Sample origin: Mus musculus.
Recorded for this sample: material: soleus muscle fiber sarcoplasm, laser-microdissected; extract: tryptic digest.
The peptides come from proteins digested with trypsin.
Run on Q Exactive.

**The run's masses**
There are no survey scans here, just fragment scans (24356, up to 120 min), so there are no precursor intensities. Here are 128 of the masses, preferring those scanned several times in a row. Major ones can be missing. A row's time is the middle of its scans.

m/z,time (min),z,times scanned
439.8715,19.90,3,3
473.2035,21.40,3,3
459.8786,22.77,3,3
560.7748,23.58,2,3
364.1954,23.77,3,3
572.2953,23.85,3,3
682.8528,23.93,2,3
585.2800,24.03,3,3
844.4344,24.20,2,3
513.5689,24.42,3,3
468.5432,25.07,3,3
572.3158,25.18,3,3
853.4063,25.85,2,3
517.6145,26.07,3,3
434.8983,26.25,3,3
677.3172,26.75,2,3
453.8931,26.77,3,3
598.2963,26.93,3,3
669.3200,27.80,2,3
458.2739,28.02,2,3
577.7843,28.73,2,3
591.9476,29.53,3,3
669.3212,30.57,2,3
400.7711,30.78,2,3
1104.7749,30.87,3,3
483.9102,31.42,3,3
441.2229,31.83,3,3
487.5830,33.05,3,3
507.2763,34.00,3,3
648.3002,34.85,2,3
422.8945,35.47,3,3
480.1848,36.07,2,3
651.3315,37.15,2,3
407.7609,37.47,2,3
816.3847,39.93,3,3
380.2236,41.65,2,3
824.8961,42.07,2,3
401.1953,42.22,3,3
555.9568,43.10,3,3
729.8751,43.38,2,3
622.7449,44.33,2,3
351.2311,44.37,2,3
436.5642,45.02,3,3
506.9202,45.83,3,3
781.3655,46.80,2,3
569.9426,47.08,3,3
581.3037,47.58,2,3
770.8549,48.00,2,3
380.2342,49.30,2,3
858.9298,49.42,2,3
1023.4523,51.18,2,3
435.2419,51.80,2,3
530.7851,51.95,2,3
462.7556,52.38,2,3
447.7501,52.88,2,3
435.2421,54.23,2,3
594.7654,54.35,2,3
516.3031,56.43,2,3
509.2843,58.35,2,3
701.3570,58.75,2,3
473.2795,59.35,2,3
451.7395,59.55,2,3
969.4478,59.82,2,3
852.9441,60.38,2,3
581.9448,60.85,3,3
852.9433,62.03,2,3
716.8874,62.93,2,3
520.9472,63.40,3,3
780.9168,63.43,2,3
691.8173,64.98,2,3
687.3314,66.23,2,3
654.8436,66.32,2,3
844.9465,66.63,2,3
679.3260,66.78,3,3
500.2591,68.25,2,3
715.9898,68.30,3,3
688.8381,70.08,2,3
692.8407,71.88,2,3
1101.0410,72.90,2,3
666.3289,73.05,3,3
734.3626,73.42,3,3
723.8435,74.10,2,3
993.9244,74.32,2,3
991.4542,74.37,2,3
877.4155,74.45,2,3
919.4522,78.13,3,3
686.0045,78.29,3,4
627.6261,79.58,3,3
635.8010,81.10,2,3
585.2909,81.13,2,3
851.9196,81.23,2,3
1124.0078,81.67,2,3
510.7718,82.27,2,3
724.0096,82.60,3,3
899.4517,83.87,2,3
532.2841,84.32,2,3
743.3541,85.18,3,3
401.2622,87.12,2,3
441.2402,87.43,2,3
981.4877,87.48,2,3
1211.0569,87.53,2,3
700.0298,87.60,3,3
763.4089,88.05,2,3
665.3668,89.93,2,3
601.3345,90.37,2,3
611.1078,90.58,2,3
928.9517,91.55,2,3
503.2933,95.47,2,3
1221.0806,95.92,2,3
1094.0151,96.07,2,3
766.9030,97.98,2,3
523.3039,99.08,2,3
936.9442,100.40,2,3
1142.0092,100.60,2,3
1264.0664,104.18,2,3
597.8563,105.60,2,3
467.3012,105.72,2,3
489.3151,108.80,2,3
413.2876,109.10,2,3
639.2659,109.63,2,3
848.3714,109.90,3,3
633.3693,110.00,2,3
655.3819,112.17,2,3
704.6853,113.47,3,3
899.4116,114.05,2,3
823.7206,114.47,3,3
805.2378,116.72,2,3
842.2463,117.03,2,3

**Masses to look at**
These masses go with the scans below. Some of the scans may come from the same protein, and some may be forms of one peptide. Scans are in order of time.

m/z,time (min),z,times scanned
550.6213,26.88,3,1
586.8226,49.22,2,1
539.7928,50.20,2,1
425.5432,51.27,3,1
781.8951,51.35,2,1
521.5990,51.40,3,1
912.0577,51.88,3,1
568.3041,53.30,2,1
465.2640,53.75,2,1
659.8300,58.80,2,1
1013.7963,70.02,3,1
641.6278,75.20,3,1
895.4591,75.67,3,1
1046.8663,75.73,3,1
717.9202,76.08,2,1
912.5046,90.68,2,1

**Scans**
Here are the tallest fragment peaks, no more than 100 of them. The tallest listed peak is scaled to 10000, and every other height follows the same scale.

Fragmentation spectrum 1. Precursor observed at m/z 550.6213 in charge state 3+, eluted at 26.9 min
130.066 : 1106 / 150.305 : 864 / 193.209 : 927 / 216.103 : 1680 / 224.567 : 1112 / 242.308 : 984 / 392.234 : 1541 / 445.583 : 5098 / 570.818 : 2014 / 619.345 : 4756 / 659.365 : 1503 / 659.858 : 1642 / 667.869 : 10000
Proposed peptides:
1) WEPPKNDGGRPIQR [probable, 90%]
Fragment assignments: y7++ (392.23), y12+++ (445.58), y10++ (570.82), y11++ (619.35), y12-NH3++ (659.37), y12++ (667.87)

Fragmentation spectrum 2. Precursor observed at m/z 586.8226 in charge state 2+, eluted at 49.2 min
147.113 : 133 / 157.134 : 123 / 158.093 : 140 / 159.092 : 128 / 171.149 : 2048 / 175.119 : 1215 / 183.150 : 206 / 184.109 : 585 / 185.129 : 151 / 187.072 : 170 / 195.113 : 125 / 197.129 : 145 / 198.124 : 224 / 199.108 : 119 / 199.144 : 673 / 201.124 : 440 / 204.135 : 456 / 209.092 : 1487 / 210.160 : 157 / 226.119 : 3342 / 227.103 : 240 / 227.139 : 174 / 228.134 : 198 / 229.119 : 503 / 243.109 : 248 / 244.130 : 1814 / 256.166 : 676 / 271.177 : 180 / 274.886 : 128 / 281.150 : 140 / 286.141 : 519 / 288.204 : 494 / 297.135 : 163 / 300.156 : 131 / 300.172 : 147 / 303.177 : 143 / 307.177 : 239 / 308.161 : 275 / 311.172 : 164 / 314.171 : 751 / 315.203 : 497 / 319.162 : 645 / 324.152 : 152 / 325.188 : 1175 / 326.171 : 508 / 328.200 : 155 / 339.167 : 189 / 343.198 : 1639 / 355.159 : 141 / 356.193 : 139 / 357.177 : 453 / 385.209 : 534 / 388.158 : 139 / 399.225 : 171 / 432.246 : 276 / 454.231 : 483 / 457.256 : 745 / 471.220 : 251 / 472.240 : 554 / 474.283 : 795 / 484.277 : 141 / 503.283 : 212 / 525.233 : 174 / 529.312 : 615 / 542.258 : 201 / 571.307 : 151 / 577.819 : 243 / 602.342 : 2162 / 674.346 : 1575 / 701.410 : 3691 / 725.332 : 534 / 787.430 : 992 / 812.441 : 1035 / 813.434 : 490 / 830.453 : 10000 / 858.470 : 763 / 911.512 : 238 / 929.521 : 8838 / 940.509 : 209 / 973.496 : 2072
Proposed peptides:
1) DKVEVQWLR [confident, 99%]
Fragment assignments: y1-NH3 (158.09), immonium W (159.09), y1 (175.12), internal-VE-CO (201.12), b2-H2O (226.12), b2-NH3 (227.10), internal-VQ (228.13), internal-VE (229.12), b2 (244.13), y2-NH3 (271.18), y2 (288.20), internal-WL (300.17), a3 (315.20), b3-H2O (325.19), b3-NH3 (326.17), internal-EVQ-H2O (339.17), b3 (343.20), internal-EVQ (357.18), b4-H2O (454.23), y3-NH3 (457.26), b4 (472.24), y3 (474.28), y8++ (529.31), b5 (571.31), parent-H2O++ (577.82), y4 (602.34), y5 (701.41), y6-H2O (812.44), y6-NH3 (813.43), y6 (830.45), y7-H2O (911.51), y7 (929.52)

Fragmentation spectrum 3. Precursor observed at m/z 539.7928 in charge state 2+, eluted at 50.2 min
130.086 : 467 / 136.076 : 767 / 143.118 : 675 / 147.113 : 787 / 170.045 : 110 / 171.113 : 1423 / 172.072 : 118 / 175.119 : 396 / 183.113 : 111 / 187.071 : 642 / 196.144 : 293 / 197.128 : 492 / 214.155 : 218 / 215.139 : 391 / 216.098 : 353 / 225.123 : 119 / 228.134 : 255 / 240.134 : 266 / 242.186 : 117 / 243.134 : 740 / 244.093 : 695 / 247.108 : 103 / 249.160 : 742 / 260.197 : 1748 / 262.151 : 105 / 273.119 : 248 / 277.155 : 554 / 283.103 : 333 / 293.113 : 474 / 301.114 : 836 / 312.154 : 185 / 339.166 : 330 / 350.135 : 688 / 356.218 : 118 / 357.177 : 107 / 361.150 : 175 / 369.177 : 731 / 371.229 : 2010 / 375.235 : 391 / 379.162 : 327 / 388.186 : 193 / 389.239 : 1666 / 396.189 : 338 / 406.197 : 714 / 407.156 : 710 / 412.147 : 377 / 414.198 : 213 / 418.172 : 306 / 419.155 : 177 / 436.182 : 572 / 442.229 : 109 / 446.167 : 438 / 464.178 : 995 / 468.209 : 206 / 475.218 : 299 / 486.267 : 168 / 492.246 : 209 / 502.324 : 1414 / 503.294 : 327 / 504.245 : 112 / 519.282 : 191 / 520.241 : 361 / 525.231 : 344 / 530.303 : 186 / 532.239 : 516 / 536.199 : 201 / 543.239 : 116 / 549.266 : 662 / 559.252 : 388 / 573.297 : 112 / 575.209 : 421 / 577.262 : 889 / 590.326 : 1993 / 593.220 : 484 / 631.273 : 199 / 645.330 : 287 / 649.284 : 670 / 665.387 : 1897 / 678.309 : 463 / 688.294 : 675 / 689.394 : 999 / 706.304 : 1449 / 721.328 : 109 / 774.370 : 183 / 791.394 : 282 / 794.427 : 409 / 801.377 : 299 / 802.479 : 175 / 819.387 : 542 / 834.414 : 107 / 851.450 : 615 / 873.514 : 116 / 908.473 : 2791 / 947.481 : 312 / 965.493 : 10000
Proposed peptides:
1) IGGGEYIELK [confident, 99%]
Fragment assignments: y1-NH3 (130.09), immonium Y (136.08), a2 (143.12), y1 (147.11), b2 (171.11), internal-GGG (172.07), internal-GE (187.07), internal-IE-CO (215.14), internal-IE-H2O (225.12), b3 (228.13), y2-H2O (242.19), internal-IE (243.13), internal-GGE (244.09), internal-YI-CO (249.16), y2 (260.20), internal-YI (277.16), internal-EY (293.11), internal-GGGE (301.11), internal-GEY (350.14), internal-IEL (356.22), y3-H2O (371.23), internal-EYI-H2O (388.19), y3 (389.24), b5-H2O (396.19), internal-EYI (406.20), internal-GGEY (407.16), b5 (414.20), y4 (502.32), internal-YIEL (519.28), a6 (549.27), b6-H2O (559.25), b6 (577.26), y5 (665.39), a8 (791.39), y6 (794.43), b8-H2O (801.38), b8 (819.39), y7 (851.45), y8 (908.47), y9-H2O (947.48), y9 (965.49)
Probable co-eluting peptide: QLDEKEALVSQLSR, charge 3, m/z 539.29; its peaks: y1 (175.12), y2 (262.15), b3 (357.18), y3 (375.24), y4 (503.29), y5 (590.33), y6 (689.39), y7 (802.48), y8 (873.51)

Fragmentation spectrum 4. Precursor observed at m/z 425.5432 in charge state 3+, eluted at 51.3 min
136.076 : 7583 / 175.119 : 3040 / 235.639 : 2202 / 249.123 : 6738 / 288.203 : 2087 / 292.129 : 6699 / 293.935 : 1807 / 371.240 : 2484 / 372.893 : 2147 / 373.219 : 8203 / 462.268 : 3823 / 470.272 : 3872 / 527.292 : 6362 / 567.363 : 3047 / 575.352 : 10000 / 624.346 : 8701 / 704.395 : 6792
Proposed peptides:
1) YQFDPPGPPTR [confident, 99%]
Fragment assignments: immonium Y (136.08), y1 (175.12), y4++ (235.64), b2 (292.13), y3 (373.22), y4 (470.27), y5 (527.29), y6 (624.35)

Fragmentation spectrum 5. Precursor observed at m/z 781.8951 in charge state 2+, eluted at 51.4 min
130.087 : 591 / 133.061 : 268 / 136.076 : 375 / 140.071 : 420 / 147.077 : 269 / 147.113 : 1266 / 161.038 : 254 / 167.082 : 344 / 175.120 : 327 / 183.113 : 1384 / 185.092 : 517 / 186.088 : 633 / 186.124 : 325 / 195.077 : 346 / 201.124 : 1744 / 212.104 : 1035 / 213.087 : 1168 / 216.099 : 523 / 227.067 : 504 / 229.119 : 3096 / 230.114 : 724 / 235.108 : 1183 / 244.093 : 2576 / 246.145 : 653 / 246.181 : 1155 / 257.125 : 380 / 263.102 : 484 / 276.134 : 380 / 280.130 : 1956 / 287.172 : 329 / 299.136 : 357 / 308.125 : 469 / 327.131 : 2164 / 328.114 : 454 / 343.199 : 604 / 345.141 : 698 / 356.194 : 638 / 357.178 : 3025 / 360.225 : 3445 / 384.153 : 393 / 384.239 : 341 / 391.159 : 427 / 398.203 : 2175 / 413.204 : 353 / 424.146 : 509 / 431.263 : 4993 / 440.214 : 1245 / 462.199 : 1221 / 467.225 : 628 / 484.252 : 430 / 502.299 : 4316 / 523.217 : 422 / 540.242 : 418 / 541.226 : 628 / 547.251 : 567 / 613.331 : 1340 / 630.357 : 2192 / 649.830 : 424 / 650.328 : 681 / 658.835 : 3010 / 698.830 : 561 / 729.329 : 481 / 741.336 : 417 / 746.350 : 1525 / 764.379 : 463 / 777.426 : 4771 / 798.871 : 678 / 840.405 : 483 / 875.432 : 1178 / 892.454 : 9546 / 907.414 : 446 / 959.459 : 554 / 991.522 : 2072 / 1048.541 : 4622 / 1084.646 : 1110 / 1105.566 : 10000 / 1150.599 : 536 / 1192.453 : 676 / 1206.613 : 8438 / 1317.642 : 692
Proposed peptides:
1) LDQTGGVDFQAANVK [confident, 99%]
Fragment assignments: y1-NH3 (130.09), y1 (147.11), internal-AN (186.09), a2 (201.12), internal-QT-H2O (212.10), internal-TGG (216.10), b2 (229.12), internal-QT (230.11), internal-DF-CO (235.11), internal-DQ (244.09), y2 (246.18), internal-AAN (257.13), internal-DF (263.10), internal-FQ (276.13), internal-DQT-H2O (327.13), y3-NH3 (343.20), internal-DQT (345.14), internal-AANV (356.19), b3 (357.18), y3 (360.23), internal-DFQ (391.16), y4 (431.26), b4-H2O (440.21), internal-DFQA (462.20), y5 (502.30), y6-NH3 (613.33), y6 (630.36), y13-H2O++ (658.84), y7 (777.43), y8-NH3 (875.43), y8 (892.45), y9 (991.52), y10 (1048.54), y11 (1105.57), y12 (1206.61), y13-NH3 (1317.64)

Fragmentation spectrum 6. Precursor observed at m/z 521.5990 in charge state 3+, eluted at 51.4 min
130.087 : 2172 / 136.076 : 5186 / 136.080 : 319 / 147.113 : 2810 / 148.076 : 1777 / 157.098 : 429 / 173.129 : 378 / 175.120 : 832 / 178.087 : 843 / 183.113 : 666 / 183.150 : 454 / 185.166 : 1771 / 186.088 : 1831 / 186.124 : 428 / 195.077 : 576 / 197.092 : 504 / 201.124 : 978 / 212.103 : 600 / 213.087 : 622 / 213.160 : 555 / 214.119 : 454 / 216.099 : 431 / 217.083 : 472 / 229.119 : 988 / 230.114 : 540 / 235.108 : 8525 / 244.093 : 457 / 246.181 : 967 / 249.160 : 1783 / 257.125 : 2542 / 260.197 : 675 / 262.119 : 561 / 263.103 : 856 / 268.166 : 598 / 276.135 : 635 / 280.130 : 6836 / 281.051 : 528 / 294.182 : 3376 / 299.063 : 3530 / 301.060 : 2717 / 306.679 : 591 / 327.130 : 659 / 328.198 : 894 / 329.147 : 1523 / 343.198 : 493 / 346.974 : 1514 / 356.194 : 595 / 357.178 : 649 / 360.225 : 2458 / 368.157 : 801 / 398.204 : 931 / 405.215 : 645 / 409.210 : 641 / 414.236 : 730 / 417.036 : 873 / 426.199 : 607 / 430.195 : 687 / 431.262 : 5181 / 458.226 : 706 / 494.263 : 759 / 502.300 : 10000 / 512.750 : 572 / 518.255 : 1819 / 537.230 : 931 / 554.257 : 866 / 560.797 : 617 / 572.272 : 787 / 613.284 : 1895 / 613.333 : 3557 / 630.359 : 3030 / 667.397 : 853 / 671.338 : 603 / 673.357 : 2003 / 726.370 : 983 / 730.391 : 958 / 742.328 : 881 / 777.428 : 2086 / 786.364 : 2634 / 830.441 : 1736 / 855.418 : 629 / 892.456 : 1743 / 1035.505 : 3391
Same neutral mass as scan 5, in a different charge state and at about the same time. Recurring here: scan 5's y1, y2, y3, y4, y5, y6, y7 and y8.
Proposed peptides:
1) LDQTGGVDFQAANVK [confident, 99%]
Fragment assignments: y1-NH3 (130.09), y1 (147.11), a2 (201.12), internal-GGV (214.12), internal-TGG (216.10), b2 (229.12), y2 (246.18), internal-AAN (257.13), internal-GGVD (329.15), y3-NH3 (343.20), internal-AANV (356.19), b3 (357.18), y3 (360.23), y4-NH3 (414.24), y4 (431.26), b4 (458.23), y5 (502.30), b6-H2O (554.26), b6 (572.27), y6-NH3 (613.33), y6 (630.36), b7 (671.34), y7 (777.43), b8 (786.36), y8 (892.46)

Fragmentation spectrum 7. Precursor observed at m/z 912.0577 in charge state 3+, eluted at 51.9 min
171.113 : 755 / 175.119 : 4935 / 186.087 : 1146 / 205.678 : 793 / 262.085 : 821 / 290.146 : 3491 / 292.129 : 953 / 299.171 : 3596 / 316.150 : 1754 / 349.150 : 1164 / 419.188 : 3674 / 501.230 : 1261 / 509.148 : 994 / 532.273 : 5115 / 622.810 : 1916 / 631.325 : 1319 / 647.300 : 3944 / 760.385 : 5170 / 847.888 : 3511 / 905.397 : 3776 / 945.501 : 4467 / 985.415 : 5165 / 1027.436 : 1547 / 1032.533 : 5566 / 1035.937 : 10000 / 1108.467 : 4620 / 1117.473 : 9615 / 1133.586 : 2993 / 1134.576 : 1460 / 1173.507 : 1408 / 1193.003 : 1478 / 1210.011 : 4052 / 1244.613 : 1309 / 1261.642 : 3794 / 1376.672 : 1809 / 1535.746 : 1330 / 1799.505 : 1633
Proposed peptides:
1) SDIGQYTC(+57.02)DC(+57.02)GTDQTSGKLDIEDR [confident, 99%]
Fragment assignments: internal-IG (171.11), y1 (175.12), internal-GQ (186.09), internal-TC(+57.02) (262.09), y2 (290.15), internal-QY (292.13), internal-IGQ (299.17), b3 (316.15), internal-GQY (349.15), y3 (419.19), b5 (501.23), y4 (532.27), y11-NH3++ (622.81), y11++ (631.33), y5 (647.30), y6 (760.39), y15++ (847.89), y16++ (905.40), y8 (945.50), y17++ (985.42), y18-NH3++ (1027.44), y9 (1032.53), y18++ (1035.94), y19-H2O++ (1108.47), y19++ (1117.47), y10 (1133.59), y21++ (1210.01), y11-NH3 (1244.61), y11 (1261.64), y12 (1376.67)

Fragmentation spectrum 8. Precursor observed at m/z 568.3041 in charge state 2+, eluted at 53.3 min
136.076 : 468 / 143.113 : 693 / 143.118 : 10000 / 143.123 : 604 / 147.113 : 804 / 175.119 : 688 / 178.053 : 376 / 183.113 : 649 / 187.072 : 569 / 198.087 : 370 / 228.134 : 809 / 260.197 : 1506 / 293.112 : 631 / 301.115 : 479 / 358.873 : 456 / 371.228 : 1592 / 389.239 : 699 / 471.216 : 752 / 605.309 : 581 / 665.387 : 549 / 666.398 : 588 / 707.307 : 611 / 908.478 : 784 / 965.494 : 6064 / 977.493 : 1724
Relative to scan 3, the neutral mass is about 57.02 Da heavier. Recurring here: scan 3's y1, y2, y3, y5, y8 and y9. Shifted by that mass: that scan's b2 to 228.13, b5 to 471.22.
Proposed peptides:
1) (+57.02)-IGGGEYIELK [likely, 75%]
Fragment assignments: immonium Y (136.08), a1 (143.12), y1 (147.11), internal-GE (187.07), b2 (228.13), y2 (260.20), internal-EY (293.11), internal-GGGE (301.12), y3-H2O (371.23), y3 (389.24), b5 (471.22), y5 (665.39), y8 (908.48), y9 (965.49)

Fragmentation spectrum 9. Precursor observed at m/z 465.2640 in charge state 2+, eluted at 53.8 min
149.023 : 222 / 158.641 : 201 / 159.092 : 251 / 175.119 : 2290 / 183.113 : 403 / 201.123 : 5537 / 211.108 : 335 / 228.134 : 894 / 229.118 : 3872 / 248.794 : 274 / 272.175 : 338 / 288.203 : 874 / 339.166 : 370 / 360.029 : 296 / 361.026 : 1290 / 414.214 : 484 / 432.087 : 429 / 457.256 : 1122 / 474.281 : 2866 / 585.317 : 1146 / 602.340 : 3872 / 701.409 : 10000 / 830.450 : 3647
Relative to scan 2, this peptide measures about 243.12 Da lighter. The peaks in common include scan 2's y1, y2, y3, y4, y5 and y6. Moved by the same mass: scan 2's b4 to 229.12 (b2 here).
Proposed peptides:
1) VEVQWLR [confident, 99%]
Fragment assignments: immonium W (159.09), y1 (175.12), a2 (201.12), b2-H2O (211.11), internal-VQ (228.13), b2 (229.12), y2 (288.20), internal-VQW (414.21), y3-NH3 (457.26), y3 (474.28), y4-NH3 (585.32), y4 (602.34), y5 (701.41), y6 (830.45)

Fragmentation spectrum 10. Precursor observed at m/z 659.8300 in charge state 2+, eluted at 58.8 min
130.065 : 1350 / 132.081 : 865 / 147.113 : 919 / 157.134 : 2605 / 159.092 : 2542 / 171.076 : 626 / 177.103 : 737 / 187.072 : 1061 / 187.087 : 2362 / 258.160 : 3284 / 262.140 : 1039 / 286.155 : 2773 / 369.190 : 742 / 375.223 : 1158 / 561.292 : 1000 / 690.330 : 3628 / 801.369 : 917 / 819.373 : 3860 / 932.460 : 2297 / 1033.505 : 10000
Proposed peptides:
1) VWTIEEGELDK [confident, 99%]
Fragment assignments: y1 (147.11), immonium W (159.09), internal-EG (187.07), a2 (258.16), y2 (262.14), b2 (286.16), b3-H2O (369.19), y3 (375.22), y5 (561.29), y6 (690.33), y7-H2O (801.37), y7 (819.37), y8 (932.46), y9 (1033.51)

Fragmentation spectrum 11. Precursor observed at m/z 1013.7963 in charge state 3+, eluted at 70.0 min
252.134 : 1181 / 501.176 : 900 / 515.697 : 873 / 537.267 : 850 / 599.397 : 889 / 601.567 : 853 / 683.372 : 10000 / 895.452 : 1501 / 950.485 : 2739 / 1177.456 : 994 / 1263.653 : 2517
Proposed peptides:
1) C(+57.02)GPGEPAYTDEPVNMSAPATVPDPPENVK [possible, 60%]
Fragment assignments: b5 (501.18), internal-PPENV (537.27), y6 (683.37), y8 (895.45), b11 (1177.46), y12 (1263.65)

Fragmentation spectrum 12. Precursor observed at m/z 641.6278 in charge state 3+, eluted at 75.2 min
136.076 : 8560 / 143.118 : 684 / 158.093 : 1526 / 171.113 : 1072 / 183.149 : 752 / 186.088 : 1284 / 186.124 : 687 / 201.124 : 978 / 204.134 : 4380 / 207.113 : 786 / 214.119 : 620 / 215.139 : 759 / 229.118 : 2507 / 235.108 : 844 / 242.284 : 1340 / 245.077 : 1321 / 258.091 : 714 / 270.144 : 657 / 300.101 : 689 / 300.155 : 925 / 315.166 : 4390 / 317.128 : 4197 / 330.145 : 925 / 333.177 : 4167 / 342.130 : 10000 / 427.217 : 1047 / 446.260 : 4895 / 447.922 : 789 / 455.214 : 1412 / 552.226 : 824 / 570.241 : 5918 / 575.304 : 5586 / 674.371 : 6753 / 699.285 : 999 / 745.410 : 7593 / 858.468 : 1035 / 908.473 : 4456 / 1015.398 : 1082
Proposed peptides:
1) NAMPEDIDEYAVEIEGK [confident, 99%]
Fragment assignments: immonium Y (136.08), internal-AV-CO (143.12), a2 (158.09), internal-AV (171.11), b2 (186.09), y2-H2O (186.12), internal-DI-CO (201.12), y2 (204.13), internal-YA-CO (207.11), internal-DI (229.12), internal-YA (235.11), internal-ED (245.08), b3-NH3 (300.10), internal-AVE (300.16), y3-H2O (315.17), b3 (317.13), y3 (333.18), internal-PED (342.13), y4 (446.26), internal-PEDI (455.21), internal-PEDID (570.24), y5 (575.30), y6 (674.37), internal-PEDIDE (699.29), y7 (745.41), y8 (908.47), b9 (1015.40)

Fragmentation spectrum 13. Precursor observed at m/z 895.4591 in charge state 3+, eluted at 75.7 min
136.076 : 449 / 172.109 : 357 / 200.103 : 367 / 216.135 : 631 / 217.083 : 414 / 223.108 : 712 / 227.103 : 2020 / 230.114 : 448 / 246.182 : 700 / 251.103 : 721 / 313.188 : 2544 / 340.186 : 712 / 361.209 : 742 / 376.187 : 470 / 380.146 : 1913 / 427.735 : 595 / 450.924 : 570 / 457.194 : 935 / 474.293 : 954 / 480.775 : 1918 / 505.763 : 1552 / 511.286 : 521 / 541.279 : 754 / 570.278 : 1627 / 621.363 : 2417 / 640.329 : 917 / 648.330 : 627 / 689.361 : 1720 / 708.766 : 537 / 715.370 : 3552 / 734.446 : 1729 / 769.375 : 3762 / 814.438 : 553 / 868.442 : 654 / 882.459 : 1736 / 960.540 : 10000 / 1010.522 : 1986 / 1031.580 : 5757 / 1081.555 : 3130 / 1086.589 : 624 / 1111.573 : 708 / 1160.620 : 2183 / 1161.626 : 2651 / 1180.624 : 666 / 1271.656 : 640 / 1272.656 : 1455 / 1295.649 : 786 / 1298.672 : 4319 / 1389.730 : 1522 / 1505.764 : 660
Proposed peptides:
1) PSKPTEEIQAVDTQEAPEIFLDVK [confident, 99%]
Fragment assignments: internal-QA-CO (172.11), internal-QA (200.10), internal-SK (216.14), internal-DT (217.08), internal-PE (227.10), internal-TQ (230.11), y2 (246.18), b3 (313.19), internal-PEI (340.19), y3 (361.21), b7-H2O++ (376.19), internal-PTEE (457.19), y4 (474.29), y8++ (480.78), b9++ (505.76), b5 (511.29), b10++ (541.28), internal-PTEEI (570.28), y5 (621.36), b6 (640.33), b12++ (648.33), internal-PEIFLD (715.37), y6 (734.45), b7 (769.38), b8 (882.46), y8 (960.54), b9 (1010.52), y9 (1031.58), b10 (1081.56), y10 (1160.62), y10 iso1 (1161.63), b11 (1180.62), y11-NH3 (1271.66), b12 (1295.65), y12 (1389.73)

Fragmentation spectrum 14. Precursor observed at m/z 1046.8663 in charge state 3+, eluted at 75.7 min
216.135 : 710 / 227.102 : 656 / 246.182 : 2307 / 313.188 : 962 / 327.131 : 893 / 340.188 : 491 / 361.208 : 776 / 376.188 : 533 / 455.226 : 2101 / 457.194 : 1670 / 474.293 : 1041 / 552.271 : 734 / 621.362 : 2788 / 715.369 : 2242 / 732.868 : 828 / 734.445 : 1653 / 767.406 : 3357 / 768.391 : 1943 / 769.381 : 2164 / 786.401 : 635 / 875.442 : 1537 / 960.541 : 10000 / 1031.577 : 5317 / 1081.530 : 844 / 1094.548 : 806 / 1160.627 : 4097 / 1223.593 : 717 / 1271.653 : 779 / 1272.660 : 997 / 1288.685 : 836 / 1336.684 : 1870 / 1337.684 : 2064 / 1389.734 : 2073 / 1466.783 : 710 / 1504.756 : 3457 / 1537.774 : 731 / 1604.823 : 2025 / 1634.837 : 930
Relative to scan 13, the neutral mass is about 454.22 Da heavier. The peaks in common include scan 13's y3, y4, y5, y6, y8, y9, y10 and y12. Moved by the same mass, divided by the ion's charge: that scan's b3 to 767.41 (b8 here), b6 to 1094.55 (b11 here), b7 to 1223.59 (b12 here), b8 to 1336.68 (b13 here), b9++ to 732.87 (b14++ here).
Proposed peptides:
1) (-17.03)-QGASKPSKPTEEIQAVDTQEAPEIFLDVK [confident, 99%]
Fragment assignments: internal-SK (216.14), internal-PE (227.10), y2 (246.18), internal-SKP (313.19), b4 (327.13), internal-PEI (340.19), y3 (361.21), internal-FLD (376.19), b5 (455.23), internal-PTEE (457.19), y4 (474.29), y5 (621.36), internal-PEIFLD (715.37), b14++ (732.87), y6 (734.45), b8 (767.41), b15++ (768.39), b17++ (875.44), y8 (960.54), y9 (1031.58), b21-NH3++ (1081.53), b11 (1094.55), y10 (1160.63), b12 (1223.59), y11-NH3 (1271.65), y11-NH3 iso1 (1272.66), y11 (1288.69), b13 (1336.68), b13 iso1 (1337.68), y12 (1389.73), y13 (1504.76), b16 (1634.84)

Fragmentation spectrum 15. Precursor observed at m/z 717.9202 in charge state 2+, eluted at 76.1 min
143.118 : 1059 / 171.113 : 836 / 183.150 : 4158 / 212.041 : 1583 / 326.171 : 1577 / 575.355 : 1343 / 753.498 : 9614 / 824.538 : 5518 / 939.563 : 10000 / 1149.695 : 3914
Proposed peptides:
1) AVDPIDAPK(+27.99)VILR [unlikely, 35%]
Fragment assignments: a2 (143.12), b2 (171.11), internal-DPI (326.17), y10++ (575.36), y6 (753.50), y7 (824.54), y8 (939.56), y10 (1149.70)

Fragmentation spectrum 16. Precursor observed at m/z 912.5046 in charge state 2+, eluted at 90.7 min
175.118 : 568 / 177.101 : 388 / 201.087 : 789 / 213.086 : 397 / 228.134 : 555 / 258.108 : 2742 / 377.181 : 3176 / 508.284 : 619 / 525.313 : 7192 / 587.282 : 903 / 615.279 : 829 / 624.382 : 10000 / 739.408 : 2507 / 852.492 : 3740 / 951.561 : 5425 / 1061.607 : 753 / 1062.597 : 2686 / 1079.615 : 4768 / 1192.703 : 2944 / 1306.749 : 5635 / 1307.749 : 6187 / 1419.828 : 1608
Proposed peptides:
1) AEGFINLQVIDVPGPVR [confident, 99%]
Fragment assignments: y1 (175.12), b2 (201.09), internal-IN (228.13), b3 (258.11), y5-NH3 (508.28), y5 (525.31), b6-NH3 (615.28), y6 (624.38), y7 (739.41), y8 (852.49), y9 (951.56), y10-H2O (1061.61), y10-NH3 (1062.60), y10 (1079.62), y11 (1192.70), y12 (1306.75), y12 iso1 (1307.75), y13 (1419.83)

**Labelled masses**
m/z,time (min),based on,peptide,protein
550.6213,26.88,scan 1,WEPPKNDGGRPIQR,Ttn
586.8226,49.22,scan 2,DKVEVQWLR,Ttn
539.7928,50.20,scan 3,IGGGEYIELK,Ttn
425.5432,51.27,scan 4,YQFDPPGPPTR,Ttn
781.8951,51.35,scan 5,LDQTGGVDFQAANVK,Ttn
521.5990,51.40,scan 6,LDQTGGVDFQAANVK,Ttn
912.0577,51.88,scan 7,SDIGQYTC(+57.02)DC(+57.02)GTDQTSGKLDIEDR,Ttn
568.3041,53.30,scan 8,(+57.02)-IGGGEYIELK (uncertain),"Ttn, if the peptide is right"
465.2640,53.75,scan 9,VEVQWLR,Ttn
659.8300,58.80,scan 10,VWTIEEGELDK,Ttn
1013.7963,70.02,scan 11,C(+57.02)GPGEPAYTDEPVNMSAPATVPDPPENVK (uncertain),"Ttn, if the peptide is right"
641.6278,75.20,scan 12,NAMPEDIDEYAVEIEGK,Ttn
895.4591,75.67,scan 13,PSKPTEEIQAVDTQEAPEIFLDVK,Ttn
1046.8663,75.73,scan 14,(-17.03)-QGASKPSKPTEEIQAVDTQEAPEIFLDVK,Ttn
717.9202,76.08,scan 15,AVDPIDAPK(+27.99)VILR (only a guess),"Ttn, if the peptide is right"
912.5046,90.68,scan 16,AEGFINLQVIDVPGPVR,Ttn

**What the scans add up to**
- Scans 1, 2, 3, 4, 5, 6, 7, 9, 10, 12, 13, 14 and 16: 12 peptides of Titin (Ttn, A2ASS6). These scans cover residues 13157-13173, 13871-13894, 13959-13973, 14727-14735, 14867-14883, 15456-15484, 15667-15677, 15993-16006, 16348-16357 and 16926-16936 of its 35213 residues. Scans 8, 11 and 15 may belong here too.